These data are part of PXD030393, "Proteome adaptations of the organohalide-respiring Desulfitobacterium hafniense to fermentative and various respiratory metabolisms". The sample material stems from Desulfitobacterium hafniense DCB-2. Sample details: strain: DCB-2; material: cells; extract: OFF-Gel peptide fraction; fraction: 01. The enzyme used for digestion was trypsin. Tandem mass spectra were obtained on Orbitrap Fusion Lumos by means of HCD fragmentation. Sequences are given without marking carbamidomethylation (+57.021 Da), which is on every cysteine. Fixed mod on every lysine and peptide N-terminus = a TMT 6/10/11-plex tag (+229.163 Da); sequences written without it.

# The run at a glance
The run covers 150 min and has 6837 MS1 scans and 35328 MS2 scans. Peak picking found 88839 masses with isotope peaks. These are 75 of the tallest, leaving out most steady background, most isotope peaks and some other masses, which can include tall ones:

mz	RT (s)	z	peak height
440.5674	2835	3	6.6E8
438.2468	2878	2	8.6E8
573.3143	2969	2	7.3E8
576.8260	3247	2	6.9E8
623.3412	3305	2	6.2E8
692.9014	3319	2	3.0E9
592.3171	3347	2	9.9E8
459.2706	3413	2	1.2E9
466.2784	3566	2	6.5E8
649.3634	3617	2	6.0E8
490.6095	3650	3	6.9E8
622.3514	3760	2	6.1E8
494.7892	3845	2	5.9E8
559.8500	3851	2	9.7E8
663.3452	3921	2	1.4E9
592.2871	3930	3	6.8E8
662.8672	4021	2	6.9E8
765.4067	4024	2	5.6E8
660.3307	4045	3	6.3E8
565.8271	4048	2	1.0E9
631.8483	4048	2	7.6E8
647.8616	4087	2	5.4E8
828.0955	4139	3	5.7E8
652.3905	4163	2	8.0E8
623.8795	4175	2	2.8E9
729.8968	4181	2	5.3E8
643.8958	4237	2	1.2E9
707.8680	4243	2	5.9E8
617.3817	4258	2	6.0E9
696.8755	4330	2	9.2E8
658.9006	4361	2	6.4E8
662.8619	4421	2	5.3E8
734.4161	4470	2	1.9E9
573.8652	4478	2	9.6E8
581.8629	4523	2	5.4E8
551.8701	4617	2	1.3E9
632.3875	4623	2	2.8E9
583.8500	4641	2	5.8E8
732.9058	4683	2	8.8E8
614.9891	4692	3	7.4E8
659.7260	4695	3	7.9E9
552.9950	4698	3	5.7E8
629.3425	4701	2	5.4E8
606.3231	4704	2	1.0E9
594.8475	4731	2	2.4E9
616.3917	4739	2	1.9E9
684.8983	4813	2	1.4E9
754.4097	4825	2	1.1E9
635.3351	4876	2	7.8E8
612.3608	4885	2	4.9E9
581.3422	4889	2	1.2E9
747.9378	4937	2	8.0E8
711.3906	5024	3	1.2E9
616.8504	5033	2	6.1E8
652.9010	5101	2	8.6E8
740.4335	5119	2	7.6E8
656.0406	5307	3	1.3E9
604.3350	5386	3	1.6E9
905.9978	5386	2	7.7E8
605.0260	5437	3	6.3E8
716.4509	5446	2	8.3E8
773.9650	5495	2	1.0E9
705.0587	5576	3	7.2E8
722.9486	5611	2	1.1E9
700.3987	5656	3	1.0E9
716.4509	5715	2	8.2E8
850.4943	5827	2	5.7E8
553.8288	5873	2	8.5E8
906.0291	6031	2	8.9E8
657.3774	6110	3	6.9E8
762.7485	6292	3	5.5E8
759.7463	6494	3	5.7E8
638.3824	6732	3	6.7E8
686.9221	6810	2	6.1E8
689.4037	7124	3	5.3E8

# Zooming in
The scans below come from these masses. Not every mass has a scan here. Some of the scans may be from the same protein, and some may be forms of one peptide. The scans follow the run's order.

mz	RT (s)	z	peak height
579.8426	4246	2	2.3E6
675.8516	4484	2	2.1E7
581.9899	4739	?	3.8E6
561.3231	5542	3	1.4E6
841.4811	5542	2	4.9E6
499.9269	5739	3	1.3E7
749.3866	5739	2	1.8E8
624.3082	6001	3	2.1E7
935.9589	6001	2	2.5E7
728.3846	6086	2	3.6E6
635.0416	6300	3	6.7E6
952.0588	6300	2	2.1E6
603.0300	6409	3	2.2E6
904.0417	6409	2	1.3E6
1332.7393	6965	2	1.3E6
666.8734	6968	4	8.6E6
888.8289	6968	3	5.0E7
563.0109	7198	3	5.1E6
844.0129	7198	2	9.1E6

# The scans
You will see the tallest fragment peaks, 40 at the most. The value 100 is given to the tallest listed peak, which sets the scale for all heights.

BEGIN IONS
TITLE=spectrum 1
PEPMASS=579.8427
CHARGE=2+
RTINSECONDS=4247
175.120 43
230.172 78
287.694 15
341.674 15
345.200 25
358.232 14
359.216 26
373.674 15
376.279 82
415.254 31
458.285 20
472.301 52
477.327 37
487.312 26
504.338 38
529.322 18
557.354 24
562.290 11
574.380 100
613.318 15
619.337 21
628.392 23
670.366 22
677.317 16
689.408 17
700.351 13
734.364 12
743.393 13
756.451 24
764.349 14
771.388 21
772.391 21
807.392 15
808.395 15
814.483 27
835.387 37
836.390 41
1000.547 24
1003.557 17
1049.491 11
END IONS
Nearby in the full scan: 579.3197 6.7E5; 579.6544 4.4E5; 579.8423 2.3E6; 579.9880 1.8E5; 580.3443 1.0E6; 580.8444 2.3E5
Best candidate: DIVAQVER
Est. probability: 99%
Protein: HTH-type transcriptional regulatory protein TyrR (Dhaf_1326, B8G264)
Peak annotations: 175.120 is y(1) +R; 814.483 is y(7); 345.200 is b(1) +D; 458.285 is b(2) +I; 557.354 is b(3) +V; 628.392 is b(4) +A; 756.451 is b(5) +Q; 230.172 is intact tag

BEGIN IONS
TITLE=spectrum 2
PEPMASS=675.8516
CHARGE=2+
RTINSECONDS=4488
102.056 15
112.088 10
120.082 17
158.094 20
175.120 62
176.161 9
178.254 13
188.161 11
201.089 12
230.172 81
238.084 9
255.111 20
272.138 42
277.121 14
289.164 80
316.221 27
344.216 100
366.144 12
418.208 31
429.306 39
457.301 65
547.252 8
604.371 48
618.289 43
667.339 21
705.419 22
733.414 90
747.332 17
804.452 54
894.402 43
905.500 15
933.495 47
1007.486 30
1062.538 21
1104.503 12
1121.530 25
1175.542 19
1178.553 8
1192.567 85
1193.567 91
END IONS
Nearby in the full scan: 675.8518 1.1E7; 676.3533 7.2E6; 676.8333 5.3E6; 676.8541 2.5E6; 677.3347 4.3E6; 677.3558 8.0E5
Best candidate: NIFEAEENR
Est. probability: 99%
Protein: Dinitrogenase iron-molybdenum cofactor biosynthesis protein (Dhaf_1986, B8FRB1)
Peak annotations: 175.120 is y(1) +R; 289.164 is y(2) +N; 418.208 is y(3) +E; 547.252 is y(4) +E; 618.289 is y(5) +A; 747.332 is y(6) +E; 894.402 is y(7) +F; 1007.486 is y(8) +I; 344.216 is b(1) +N; 457.301 is b(2) +I; 604.371 is b(3) +F; 733.414 is b(4) +E; 804.452 is b(5) +A; 933.495 is b(6) +E; 1062.538 is b(7) +E; 158.094 is y(1)-NH3; 272.138 is y(2)-NH3; 316.221 is a(1); 429.306 is a(2); 705.419 is a(4); 905.500 is a(6); 667.339 is p-NH3++; 201.089 is internal EA; 277.121 is internal FE; 102.056 is imm(E); 112.088 is imm(R-NH3); 120.082 is imm(F); 230.172 is intact tag

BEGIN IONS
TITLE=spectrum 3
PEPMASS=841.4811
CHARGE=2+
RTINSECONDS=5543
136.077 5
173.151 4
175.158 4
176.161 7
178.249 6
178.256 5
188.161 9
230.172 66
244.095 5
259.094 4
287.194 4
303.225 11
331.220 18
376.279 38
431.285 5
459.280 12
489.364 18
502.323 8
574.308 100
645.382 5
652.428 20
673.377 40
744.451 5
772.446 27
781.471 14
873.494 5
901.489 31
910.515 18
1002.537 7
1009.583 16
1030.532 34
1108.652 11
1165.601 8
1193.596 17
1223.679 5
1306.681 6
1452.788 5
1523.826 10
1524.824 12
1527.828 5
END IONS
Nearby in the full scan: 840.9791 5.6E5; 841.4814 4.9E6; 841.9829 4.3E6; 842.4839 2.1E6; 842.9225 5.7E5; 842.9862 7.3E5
Best candidate: TQDVVEEYLK
Est. probability: 99%
Protein: Dinitrogenase iron-molybdenum cofactor biosynthesis protein (Dhaf_1986, B8FRB1)
Peak annotations: 376.279 is y(1) +K; 489.364 is y(2) +L; 652.428 is y(3) +Y; 781.471 is y(4) +E; 910.515 is y(5) +E; 1009.583 is y(6) +V; 1108.652 is y(7) +V; 1223.679 is y(8) +D; 331.220 is b(1) +T; 459.280 is b(2) +Q; 574.308 is b(3) +D; 673.377 is b(4) +V; 772.446 is b(5) +V; 901.489 is b(6) +E; 1030.532 is b(7) +E; 1193.596 is b(8) +Y; 1306.681 is b(9) +L; 303.225 is a(1); 431.285 is a(2); 645.382 is a(4); 744.451 is a(5); 873.494 is a(6); 1002.537 is a(7); 1165.601 is a(8); 244.095 is internal QD; 259.094 is internal EE; 136.077 is imm(Y); 230.172 is intact tag

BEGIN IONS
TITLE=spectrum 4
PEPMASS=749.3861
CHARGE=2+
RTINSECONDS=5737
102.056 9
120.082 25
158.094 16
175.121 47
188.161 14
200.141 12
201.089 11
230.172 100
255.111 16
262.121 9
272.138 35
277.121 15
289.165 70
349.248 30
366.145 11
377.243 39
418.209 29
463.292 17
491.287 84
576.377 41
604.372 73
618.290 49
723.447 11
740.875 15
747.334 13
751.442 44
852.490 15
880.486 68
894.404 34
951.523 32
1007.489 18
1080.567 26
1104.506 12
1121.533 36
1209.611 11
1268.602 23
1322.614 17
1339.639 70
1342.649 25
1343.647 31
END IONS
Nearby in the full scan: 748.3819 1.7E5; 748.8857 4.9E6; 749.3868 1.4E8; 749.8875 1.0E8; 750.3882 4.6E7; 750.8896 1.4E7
Relative to scan 2, the neutral mass is about 147.07 Da heavier. Recurring here: that scan's y(1), y(2), y(3), y(5), y(6), y(7) and y(8). Moved by the same mass: scan 2's b(1) to 491.287 (b(2) here), b(2) to 604.372 (b(3) here), b(3) to 751.442 (b(4) here), b(4) to 880.486 (b(5) here), b(5) to 951.523 (b(6) here).
Best candidate: FNIFEAEENR
Est. probability: 99%
Protein: Dinitrogenase iron-molybdenum cofactor biosynthesis protein (Dhaf_1986, B8FRB1)
Peak annotations: 175.121 is y(1) +R; 289.165 is y(2) +N; 418.209 is y(3) +E; 618.290 is y(5) +AE; 747.334 is y(6) +E; 894.404 is y(7) +F; 1007.489 is y(8) +I; 1121.533 is y(9) +N; 377.243 is b(1) +F; 491.287 is b(2) +N; 604.372 is b(3) +I; 751.442 is b(4) +F; 880.486 is b(5) +E; 951.523 is b(6) +A; 1080.567 is b(7) +E; 1209.611 is b(8) +E; 158.094 is y(1)-NH3; 272.138 is y(2)-NH3; 1104.506 is y(9)-NH3; 349.248 is a(1); 463.292 is a(2); 576.377 is a(3); 723.447 is a(4); 852.490 is a(5); 740.875 is p-NH3++; 201.089 is internal EA; 277.121 is internal FE; 102.056 is imm(E); 120.082 is imm(F); 230.172 is intact tag

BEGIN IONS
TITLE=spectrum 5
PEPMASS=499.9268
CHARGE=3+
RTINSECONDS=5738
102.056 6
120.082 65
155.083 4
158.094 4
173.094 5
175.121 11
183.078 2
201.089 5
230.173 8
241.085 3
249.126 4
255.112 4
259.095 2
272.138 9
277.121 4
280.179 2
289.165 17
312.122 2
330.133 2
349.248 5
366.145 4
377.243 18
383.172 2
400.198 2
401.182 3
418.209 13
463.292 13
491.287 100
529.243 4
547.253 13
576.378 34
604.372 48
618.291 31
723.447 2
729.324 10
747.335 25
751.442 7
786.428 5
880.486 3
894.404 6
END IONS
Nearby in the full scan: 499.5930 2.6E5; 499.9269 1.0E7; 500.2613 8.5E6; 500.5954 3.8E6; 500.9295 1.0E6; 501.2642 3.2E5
Same neutral mass as scan 4, at another charge and at about the same time. Shared peaks include scan 4's b(4), b(5), y(1), y(2), y(3), y(5), y(6) and y(7).
Best candidate: FNIFEAEENR
Est. probability: 99%
Protein: Dinitrogenase iron-molybdenum cofactor biosynthesis protein (Dhaf_1986, B8FRB1)
Peak annotations: 175.121 is y(1) +R; 289.165 is y(2) +N; 418.209 is y(3) +E; 547.253 is y(4) +E; 618.291 is y(5) +A; 747.335 is y(6) +E; 894.404 is y(7) +F; 377.243 is b(1) +F; 491.287 is b(2) +N; 604.372 is b(3) +I; 751.442 is b(4) +F; 880.486 is b(5) +E; 158.094 is y(1)-NH3; 272.138 is y(2)-NH3; 400.198 is y(3)-H2O; 401.182 is y(3)-NH3; 529.243 is y(4)-H2O; 729.324 is y(6)-H2O; 349.248 is a(1); 463.292 is a(2); 576.378 is a(3); 723.447 is a(4); 173.094 is internal EA-CO; 183.078 is internal EA-H2O; 201.089 is internal EA; 241.085 is internal EE-H2O; 249.126 is internal FE-CO; 259.095 is internal EE; 277.121 is internal FE; 312.122 is internal EAE-H2O; 330.133 is internal EAE; 102.056 is imm(E); 120.082 is imm(F); 230.173 is intact tag

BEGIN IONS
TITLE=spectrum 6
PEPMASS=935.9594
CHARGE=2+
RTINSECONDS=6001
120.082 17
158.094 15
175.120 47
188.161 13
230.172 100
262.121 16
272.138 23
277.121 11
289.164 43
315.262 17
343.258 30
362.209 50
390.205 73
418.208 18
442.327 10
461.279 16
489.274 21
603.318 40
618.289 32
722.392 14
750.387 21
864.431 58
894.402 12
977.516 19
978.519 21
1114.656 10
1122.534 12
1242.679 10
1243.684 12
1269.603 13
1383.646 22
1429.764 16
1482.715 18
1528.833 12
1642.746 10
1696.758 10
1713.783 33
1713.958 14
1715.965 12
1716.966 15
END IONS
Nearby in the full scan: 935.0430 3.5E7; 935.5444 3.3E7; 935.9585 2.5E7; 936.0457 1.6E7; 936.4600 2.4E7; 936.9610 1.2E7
Compared with scan 5, this peptide measures about 373.15 Da heavier. Shared peaks include scan 5's y(1), y(2), y(3), y(5) and y(7). Moved by the same mass: that scan's b(1) to 750.387 (b(4) here), b(2) to 864.431 (b(5) here), b(3) to 977.516 (b(6) here).
Best candidate: CVNFNIFEAEENR
Est. probability: 99%
Protein: Dinitrogenase iron-molybdenum cofactor biosynthesis protein (Dhaf_1986, B8FRB1)
Peak annotations: 175.120 is y(1) +R; 289.164 is y(2) +N; 418.208 is y(3) +E; 618.289 is y(5) +AE; 894.402 is y(7) +FE; 390.205 is b(1) +C; 489.274 is b(2) +V; 603.318 is b(3) +N; 750.387 is b(4) +F; 864.431 is b(5) +N; 977.516 is b(6) +I; 158.094 is y(1)-NH3; 272.138 is y(2)-NH3; 362.209 is a(1); 461.279 is a(2); 722.392 is a(4); 262.121 is internal NF; 277.121 is internal FE; 120.082 is imm(F); 230.172 is intact tag; 978.519 is b(6) 13C

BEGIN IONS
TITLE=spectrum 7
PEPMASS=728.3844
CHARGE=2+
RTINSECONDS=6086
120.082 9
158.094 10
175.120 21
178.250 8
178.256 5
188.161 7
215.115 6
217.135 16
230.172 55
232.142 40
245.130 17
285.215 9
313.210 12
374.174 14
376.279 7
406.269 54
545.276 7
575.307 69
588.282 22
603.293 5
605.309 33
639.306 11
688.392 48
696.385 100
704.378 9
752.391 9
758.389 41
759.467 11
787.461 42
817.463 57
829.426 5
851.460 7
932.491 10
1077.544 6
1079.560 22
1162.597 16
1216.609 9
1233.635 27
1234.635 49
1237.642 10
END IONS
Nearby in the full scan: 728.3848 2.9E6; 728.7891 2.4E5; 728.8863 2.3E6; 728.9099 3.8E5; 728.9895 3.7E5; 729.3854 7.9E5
Best candidate: M[Oxidation]FDLVPFEGR
Est. probability: 99%
Protein: Heat shock protein Hsp20 (Dhaf_1695, B8FPS7)
Peak annotations: 175.120 is y(1) +R; 232.142 is y(2) +G; 605.309 is y(5) +PFE; 704.378 is y(6) +V; 817.463 is y(7) +L; 932.491 is y(8) +D; 1079.560 is y(9) +F; 639.306 is b(3) +M[Oxidation]FD; 752.391 is b(4) +L; 851.460 is b(5) +V; 158.094 is y(1)-NH3; 215.115 is y(2)-NH3; 588.282 is y(5)-NH3; 575.307 is b(3)-CH4SO; 688.392 is b(4)-CH4SO; 787.461 is b(5)-CH4SO; 696.385 is p-CH4SO++; 374.174 is internal PFE; 120.082 is imm(F); 230.172 is intact tag

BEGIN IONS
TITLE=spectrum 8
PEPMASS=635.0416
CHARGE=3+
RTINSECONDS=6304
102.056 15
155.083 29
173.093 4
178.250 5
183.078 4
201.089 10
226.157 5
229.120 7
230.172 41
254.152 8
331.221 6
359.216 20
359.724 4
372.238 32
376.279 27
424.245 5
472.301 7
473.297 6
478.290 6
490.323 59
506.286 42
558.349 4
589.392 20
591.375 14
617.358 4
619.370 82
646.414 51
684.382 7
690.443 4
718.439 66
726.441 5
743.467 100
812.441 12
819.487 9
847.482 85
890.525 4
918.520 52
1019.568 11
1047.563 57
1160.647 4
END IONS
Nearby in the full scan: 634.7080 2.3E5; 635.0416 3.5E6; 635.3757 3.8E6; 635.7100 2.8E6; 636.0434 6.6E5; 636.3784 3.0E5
Best candidate: EFIVEAELPGVNK
Est. probability: 99%
Protein: Heat shock protein Hsp20 (Dhaf_1695, B8FPS7)
Peak annotations: 376.279 is y(1) +K; 490.323 is y(2) +N; 589.392 is y(3) +V; 646.414 is y(4) +G; 743.467 is y(5) +P; 372.238 is y(5)++; 359.216 is b(1) +E; 506.286 is b(2) +F; 619.370 is b(3) +I; 718.439 is b(4) +V; 847.482 is b(5) +E; 918.520 is b(6) +A; 1047.563 is b(7) +E; 1160.647 is b(8) +L; 473.297 is y(2)-NH3; 726.441 is y(5)-NH3; 331.221 is a(1); 478.290 is a(2); 591.375 is a(3); 690.443 is a(4); 819.487 is a(5); 890.525 is a(6); 1019.568 is a(7); 155.083 is internal PG; 173.093 is internal EA-CO; 183.078 is internal EA-H2O; 201.089 is internal EA; 229.120 is internal VE; 254.152 is internal PGV; 102.056 is imm(E); 230.172 is intact tag

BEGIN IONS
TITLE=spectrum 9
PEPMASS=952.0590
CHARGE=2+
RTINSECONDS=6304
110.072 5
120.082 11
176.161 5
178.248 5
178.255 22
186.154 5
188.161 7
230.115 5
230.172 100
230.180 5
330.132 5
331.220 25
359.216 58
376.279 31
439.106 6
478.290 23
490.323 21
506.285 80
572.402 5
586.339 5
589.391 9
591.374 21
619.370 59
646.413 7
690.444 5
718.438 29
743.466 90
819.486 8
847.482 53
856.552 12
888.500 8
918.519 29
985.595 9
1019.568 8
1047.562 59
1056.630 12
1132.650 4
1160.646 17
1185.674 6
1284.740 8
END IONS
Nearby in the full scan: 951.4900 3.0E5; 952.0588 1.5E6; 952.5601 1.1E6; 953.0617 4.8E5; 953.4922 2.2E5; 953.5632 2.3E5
The same neutral mass as scan 8, at another charge and at about the same time. Recurring here: scan 8's b(6), b(7), b(8), y(1), y(2), y(3), y(4) and y(5).
Best candidate: EFIVEAELPGVNK
Est. probability: 99%
Protein: Heat shock protein Hsp20 (Dhaf_1695, B8FPS7)
Peak annotations: 376.279 is y(1) +K; 490.323 is y(2) +N; 589.391 is y(3) +V; 646.413 is y(4) +G; 743.466 is y(5) +P; 856.552 is y(6) +L; 985.595 is y(7) +E; 1056.630 is y(8) +A; 1185.674 is y(9) +E; 1284.740 is y(10) +V; 359.216 is b(1) +E; 506.285 is b(2) +F; 619.370 is b(3) +I; 718.438 is b(4) +V; 847.482 is b(5) +E; 918.519 is b(6) +A; 1047.562 is b(7) +E; 1160.646 is b(8) +L; 331.220 is a(1); 478.290 is a(2); 591.374 is a(3); 690.444 is a(4); 819.486 is a(5); 1019.568 is a(7); 1132.650 is a(8); 330.132 is internal EAE; 120.082 is imm(F); 230.172 is intact tag

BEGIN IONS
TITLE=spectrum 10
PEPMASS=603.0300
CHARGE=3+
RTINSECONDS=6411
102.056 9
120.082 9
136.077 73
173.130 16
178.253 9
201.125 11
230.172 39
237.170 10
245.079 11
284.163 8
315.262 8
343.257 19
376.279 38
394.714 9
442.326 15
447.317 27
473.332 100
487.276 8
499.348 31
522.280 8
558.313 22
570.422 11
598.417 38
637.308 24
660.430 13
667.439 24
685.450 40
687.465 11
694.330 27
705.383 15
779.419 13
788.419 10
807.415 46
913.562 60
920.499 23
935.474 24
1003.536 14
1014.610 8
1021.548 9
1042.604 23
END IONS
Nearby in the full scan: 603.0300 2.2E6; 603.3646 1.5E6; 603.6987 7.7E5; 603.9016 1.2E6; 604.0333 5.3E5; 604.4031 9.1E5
Best candidate: YEN[Deamidated]GLLTVTLPK
Est. probability: 99%
Protein: Heat shock protein Hsp20 (Dhaf_1695, B8FPS7)
Peak annotations: 376.279 is y(1) +K; 473.332 is y(2) +P; 237.170 is y(2)++; 687.465 is y(4) +TL; 522.280 is b(2) +YE; 637.308 is b(3) +N[Deamidated]; 694.330 is b(4) +G; 807.415 is b(5) +L; 920.499 is b(6) +L; 1021.548 is b(7) +T; 1003.536 is b(7)-H2O; 779.419 is a(5); 173.130 is internal TV-CO; 201.125 is internal TV; 245.079 is internal EN[Deamidated]; 102.056 is imm(E); 136.077 is imm(Y); 230.172 is intact tag

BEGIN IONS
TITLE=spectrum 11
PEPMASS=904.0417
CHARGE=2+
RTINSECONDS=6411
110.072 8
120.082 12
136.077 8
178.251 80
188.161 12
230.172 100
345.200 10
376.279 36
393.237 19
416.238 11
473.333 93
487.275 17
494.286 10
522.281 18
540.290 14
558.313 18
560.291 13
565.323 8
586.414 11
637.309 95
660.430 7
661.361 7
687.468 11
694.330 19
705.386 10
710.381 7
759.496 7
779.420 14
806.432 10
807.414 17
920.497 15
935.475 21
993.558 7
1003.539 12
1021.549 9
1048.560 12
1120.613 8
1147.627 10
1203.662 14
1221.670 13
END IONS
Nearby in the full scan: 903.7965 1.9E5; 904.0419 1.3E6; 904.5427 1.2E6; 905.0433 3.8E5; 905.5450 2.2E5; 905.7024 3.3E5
The same neutral mass as scan 10, in a different charge state and at about the same time. The peaks in common include scan 10's b(3), b(4), b(5), b(6), b(7), y(1), y(2) and y(4).
Best candidate: YEN[Deamidated]GLLTVTLPK
Est. probability: 99%
Protein: Heat shock protein Hsp20 (Dhaf_1695, B8FPS7)
Peak annotations: 376.279 is y(1) +K; 473.333 is y(2) +P; 586.414 is y(3) +L; 687.468 is y(4) +T; 393.237 is b(1) +Y; 522.281 is b(2) +E; 637.309 is b(3) +N[Deamidated]; 694.330 is b(4) +G; 807.414 is b(5) +L; 920.497 is b(6) +L; 1021.549 is b(7) +T; 1120.613 is b(8) +V; 1221.670 is b(9) +T; 1003.539 is b(7)-H2O; 1203.662 is b(9)-H2O; 494.286 is a(2); 779.420 is a(5); 993.558 is a(7); 136.077 is imm(Y); 230.172 is intact tag

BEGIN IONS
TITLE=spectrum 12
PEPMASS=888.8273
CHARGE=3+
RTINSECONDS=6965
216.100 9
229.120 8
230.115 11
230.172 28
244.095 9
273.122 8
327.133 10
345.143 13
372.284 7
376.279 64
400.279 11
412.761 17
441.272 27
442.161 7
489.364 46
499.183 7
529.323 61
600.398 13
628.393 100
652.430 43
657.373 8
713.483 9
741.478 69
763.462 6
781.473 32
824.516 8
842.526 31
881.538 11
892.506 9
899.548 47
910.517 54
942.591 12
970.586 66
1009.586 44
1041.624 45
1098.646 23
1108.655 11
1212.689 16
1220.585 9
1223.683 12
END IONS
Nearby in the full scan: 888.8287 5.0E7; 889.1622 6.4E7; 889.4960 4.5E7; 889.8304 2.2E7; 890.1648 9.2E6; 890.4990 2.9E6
Against scan 3, the neutral mass is about 982.51 Da heavier. Shared peaks include scan 3's y(1), y(2), y(3), y(4), y(5), y(6), y(7) and y(8).
Best candidate: GIEVITGAAGNTQDVVEEYLK
Est. probability: 99%
Protein: Dinitrogenase iron-molybdenum cofactor biosynthesis protein (Dhaf_1986, B8FRB1)
Peak annotations: 376.279 is y(1) +K; 489.364 is y(2) +L; 652.430 is y(3) +Y; 781.473 is y(4) +E; 910.517 is y(5) +E; 1009.586 is y(6) +V; 1108.655 is y(7) +V; 1223.683 is y(8) +D; 400.279 is b(2) +GI; 529.323 is b(3) +E; 628.393 is b(4) +V; 741.478 is b(5) +I; 842.526 is b(6) +T; 899.548 is b(7) +G; 970.586 is b(8) +A; 1041.624 is b(9) +A; 1098.646 is b(10) +G; 1212.689 is b(11) +N; 763.462 is y(4)-H2O; 892.506 is y(5)-H2O; 824.516 is b(6)-H2O; 881.538 is b(7)-H2O; 372.284 is a(2); 600.398 is a(4); 713.483 is a(5); 942.591 is a(8); 216.100 is internal NT; 229.120 is internal EV; 230.115 is internal TQ; 244.095 is internal QD; 273.122 is internal GNT; 327.133 is internal TQD-H2O; 345.143 is internal TQD; 230.172 is intact tag

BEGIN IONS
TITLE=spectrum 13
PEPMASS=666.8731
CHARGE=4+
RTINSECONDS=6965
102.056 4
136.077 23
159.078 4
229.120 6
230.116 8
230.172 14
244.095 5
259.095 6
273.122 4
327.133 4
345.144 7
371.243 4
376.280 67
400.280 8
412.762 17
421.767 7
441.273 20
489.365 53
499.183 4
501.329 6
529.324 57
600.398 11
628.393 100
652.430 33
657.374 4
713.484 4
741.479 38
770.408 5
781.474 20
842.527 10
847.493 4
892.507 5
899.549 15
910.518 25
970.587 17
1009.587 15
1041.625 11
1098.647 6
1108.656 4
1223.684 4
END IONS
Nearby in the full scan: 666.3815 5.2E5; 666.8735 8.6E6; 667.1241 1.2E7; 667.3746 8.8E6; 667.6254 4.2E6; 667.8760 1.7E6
Same neutral mass as scan 12, in a different charge state and at about the same time. Recurring here: that scan's y(1), y(2), y(3), y(4), y(5), y(6), y(7) and y(8).
Best candidate: GIEVITGAAGNTQDVVEEYLK
Est. probability: 99%
Protein: Dinitrogenase iron-molybdenum cofactor biosynthesis protein (Dhaf_1986, B8FRB1)
Peak annotations: 376.280 is y(1) +K; 489.365 is y(2) +L; 652.430 is y(3) +Y; 781.474 is y(4) +E; 910.518 is y(5) +E; 1009.587 is y(6) +V; 1108.656 is y(7) +V; 1223.684 is y(8) +D; 400.280 is b(2) +GI; 529.324 is b(3) +E; 628.393 is b(4) +V; 741.479 is b(5) +I; 842.527 is b(6) +T; 899.549 is b(7) +G; 970.587 is b(8) +A; 1041.625 is b(9) +A; 1098.647 is b(10) +G; 892.507 is y(5)-H2O; 501.329 is a(3); 600.398 is a(4); 713.484 is a(5); 159.078 is internal TG; 229.120 is internal EV; 230.116 is internal TQ; 244.095 is internal QD; 259.095 is internal EE; 273.122 is internal GNT; 327.133 is internal TQD-H2O; 345.144 is internal TQD; 102.056 is imm(E); 136.077 is imm(Y); 230.172 is intact tag

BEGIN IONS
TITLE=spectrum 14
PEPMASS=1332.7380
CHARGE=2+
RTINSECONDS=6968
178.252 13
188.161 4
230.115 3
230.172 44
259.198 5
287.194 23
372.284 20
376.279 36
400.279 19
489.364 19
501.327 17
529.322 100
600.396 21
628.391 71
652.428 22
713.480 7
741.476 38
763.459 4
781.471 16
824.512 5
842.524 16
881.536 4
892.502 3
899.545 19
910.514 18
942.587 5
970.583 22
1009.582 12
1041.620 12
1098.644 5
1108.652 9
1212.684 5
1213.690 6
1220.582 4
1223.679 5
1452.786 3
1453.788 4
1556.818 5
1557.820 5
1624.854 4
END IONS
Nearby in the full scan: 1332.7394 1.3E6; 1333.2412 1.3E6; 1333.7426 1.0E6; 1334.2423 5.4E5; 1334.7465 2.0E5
The same neutral mass as scan 12, at another charge and at about the same time. Recurring here: that scan's y(1), y(2), y(3), y(4), y(5), y(6), y(7) and y(8).
Best candidate: GIEVITGAAGNTQDVVEEYLK
Est. probability: 99%
Protein: Dinitrogenase iron-molybdenum cofactor biosynthesis protein (Dhaf_1986, B8FRB1)
Peak annotations: 376.279 is y(1) +K; 489.364 is y(2) +L; 652.428 is y(3) +Y; 781.471 is y(4) +E; 910.514 is y(5) +E; 1009.582 is y(6) +V; 1108.652 is y(7) +V; 1223.679 is y(8) +D; 1452.786 is y(10) +TQ; 287.194 is b(1) +G; 400.279 is b(2) +I; 529.322 is b(3) +E; 628.391 is b(4) +V; 741.476 is b(5) +I; 842.524 is b(6) +T; 899.545 is b(7) +G; 970.583 is b(8) +A; 1041.620 is b(9) +A; 1098.644 is b(10) +G; 1212.684 is b(11) +N; 1556.818 is b(14) +TQD; 763.459 is y(4)-H2O; 892.502 is y(5)-H2O; 824.512 is b(6)-H2O; 881.536 is b(7)-H2O; 259.198 is a(1); 372.284 is a(2); 501.327 is a(3); 600.396 is a(4); 713.480 is a(5); 942.587 is a(8); 230.115 is internal TQ; 230.172 is intact tag; 1213.690 is b(11) 13C; 1453.788 is y(10) 13C; 1557.820 is b(14) 13C

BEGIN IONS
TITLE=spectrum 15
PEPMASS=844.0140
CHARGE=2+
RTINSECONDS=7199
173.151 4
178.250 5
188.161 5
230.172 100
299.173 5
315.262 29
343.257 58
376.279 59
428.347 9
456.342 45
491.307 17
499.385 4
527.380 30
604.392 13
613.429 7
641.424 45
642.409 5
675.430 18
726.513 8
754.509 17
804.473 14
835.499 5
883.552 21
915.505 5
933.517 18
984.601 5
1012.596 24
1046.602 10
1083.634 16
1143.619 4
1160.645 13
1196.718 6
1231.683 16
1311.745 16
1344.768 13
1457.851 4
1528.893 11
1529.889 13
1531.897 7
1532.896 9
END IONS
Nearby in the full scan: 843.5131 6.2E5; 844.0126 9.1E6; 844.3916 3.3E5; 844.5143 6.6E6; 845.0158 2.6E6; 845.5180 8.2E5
Best candidate: LLANIEEALDK
Est. probability: 99%
Protein: Citrate lyase alpha chain (Dhaf_4206, B8FTX1)
Peak annotations: 376.279 is y(1) +K; 491.307 is y(2) +D; 604.392 is y(3) +L; 675.430 is y(4) +A; 804.473 is y(5) +E; 933.517 is y(6) +E; 1046.602 is y(7) +I; 1160.645 is y(8) +N; 1231.683 is y(9) +A; 1344.768 is y(10) +L; 343.257 is b(1) +L; 456.342 is b(2) +L; 527.380 is b(3) +A; 641.424 is b(4) +N; 754.509 is b(5) +I; 883.552 is b(6) +E; 1012.596 is b(7) +E; 1083.634 is b(8) +A; 1196.718 is b(9) +L; 1311.745 is b(10) +D; 915.505 is y(6)-H2O; 1143.619 is y(8)-NH3; 315.262 is a(1); 428.347 is a(2); 499.385 is a(3); 613.429 is a(4); 726.513 is a(5); 984.601 is a(7); 835.499 is p-NH3++; 299.173 is internal LAN; 230.172 is intact tag

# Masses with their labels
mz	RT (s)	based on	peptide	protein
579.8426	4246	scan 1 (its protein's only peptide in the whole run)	DIVAQVER	HTH-type transcriptional regulatory protein TyrR (B8G264) (rests on one peptide)
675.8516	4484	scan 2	NIFEAEENR	Dinitrogenase iron-molybdenum cofactor biosynthesis protein (B8FRB1)
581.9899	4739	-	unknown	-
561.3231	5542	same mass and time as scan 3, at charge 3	TQDVVEEYLK	Dinitrogenase iron-molybdenum cofactor biosynthesis protein (B8FRB1)
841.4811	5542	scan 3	TQDVVEEYLK	Dinitrogenase iron-molybdenum cofactor biosynthesis protein (B8FRB1)
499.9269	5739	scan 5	FNIFEAEENR	Dinitrogenase iron-molybdenum cofactor biosynthesis protein (B8FRB1)
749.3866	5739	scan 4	FNIFEAEENR	Dinitrogenase iron-molybdenum cofactor biosynthesis protein (B8FRB1)
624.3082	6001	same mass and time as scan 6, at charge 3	CVNFNIFEAEENR	Dinitrogenase iron-molybdenum cofactor biosynthesis protein (B8FRB1)
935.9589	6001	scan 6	CVNFNIFEAEENR	Dinitrogenase iron-molybdenum cofactor biosynthesis protein (B8FRB1)
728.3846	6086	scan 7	M[Oxidation]FDLVPFEGR	Heat shock protein Hsp20 (B8FPS7)
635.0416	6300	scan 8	EFIVEAELPGVNK	Heat shock protein Hsp20 (B8FPS7)
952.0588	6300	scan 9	EFIVEAELPGVNK	Heat shock protein Hsp20 (B8FPS7)
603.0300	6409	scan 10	YEN[Deamidated]GLLTVTLPK	Heat shock protein Hsp20 (B8FPS7)
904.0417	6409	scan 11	YEN[Deamidated]GLLTVTLPK	Heat shock protein Hsp20 (B8FPS7)
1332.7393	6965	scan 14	GIEVITGAAGNTQDVVEEYLK	Dinitrogenase iron-molybdenum cofactor biosynthesis protein (B8FRB1)
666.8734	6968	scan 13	GIEVITGAAGNTQDVVEEYLK	Dinitrogenase iron-molybdenum cofactor biosynthesis protein (B8FRB1)
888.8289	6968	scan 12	GIEVITGAAGNTQDVVEEYLK	Dinitrogenase iron-molybdenum cofactor biosynthesis protein (B8FRB1)
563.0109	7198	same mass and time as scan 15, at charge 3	LLANIEEALDK	Citrate lyase alpha chain (B8FTX1)
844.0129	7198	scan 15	LLANIEEALDK	Citrate lyase alpha chain (B8FTX1)

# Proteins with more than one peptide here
- Scans 2, 3, 4, 5, 6, 12, 13 and 14: 5 peptides of Dinitrogenase iron-molybdenum cofactor biosynthesis protein (Dhaf_1986, B8FRB1). These scans cover residues 20-32 and 78-98 of its 119 residues.
- Scans 7, 8, 9, 10 and 11: 3 peptides of Heat shock protein Hsp20 (Dhaf_1695, B8FPS7). These scans cover residues 1-10, 57-69 and 126-137 of its 151 residues.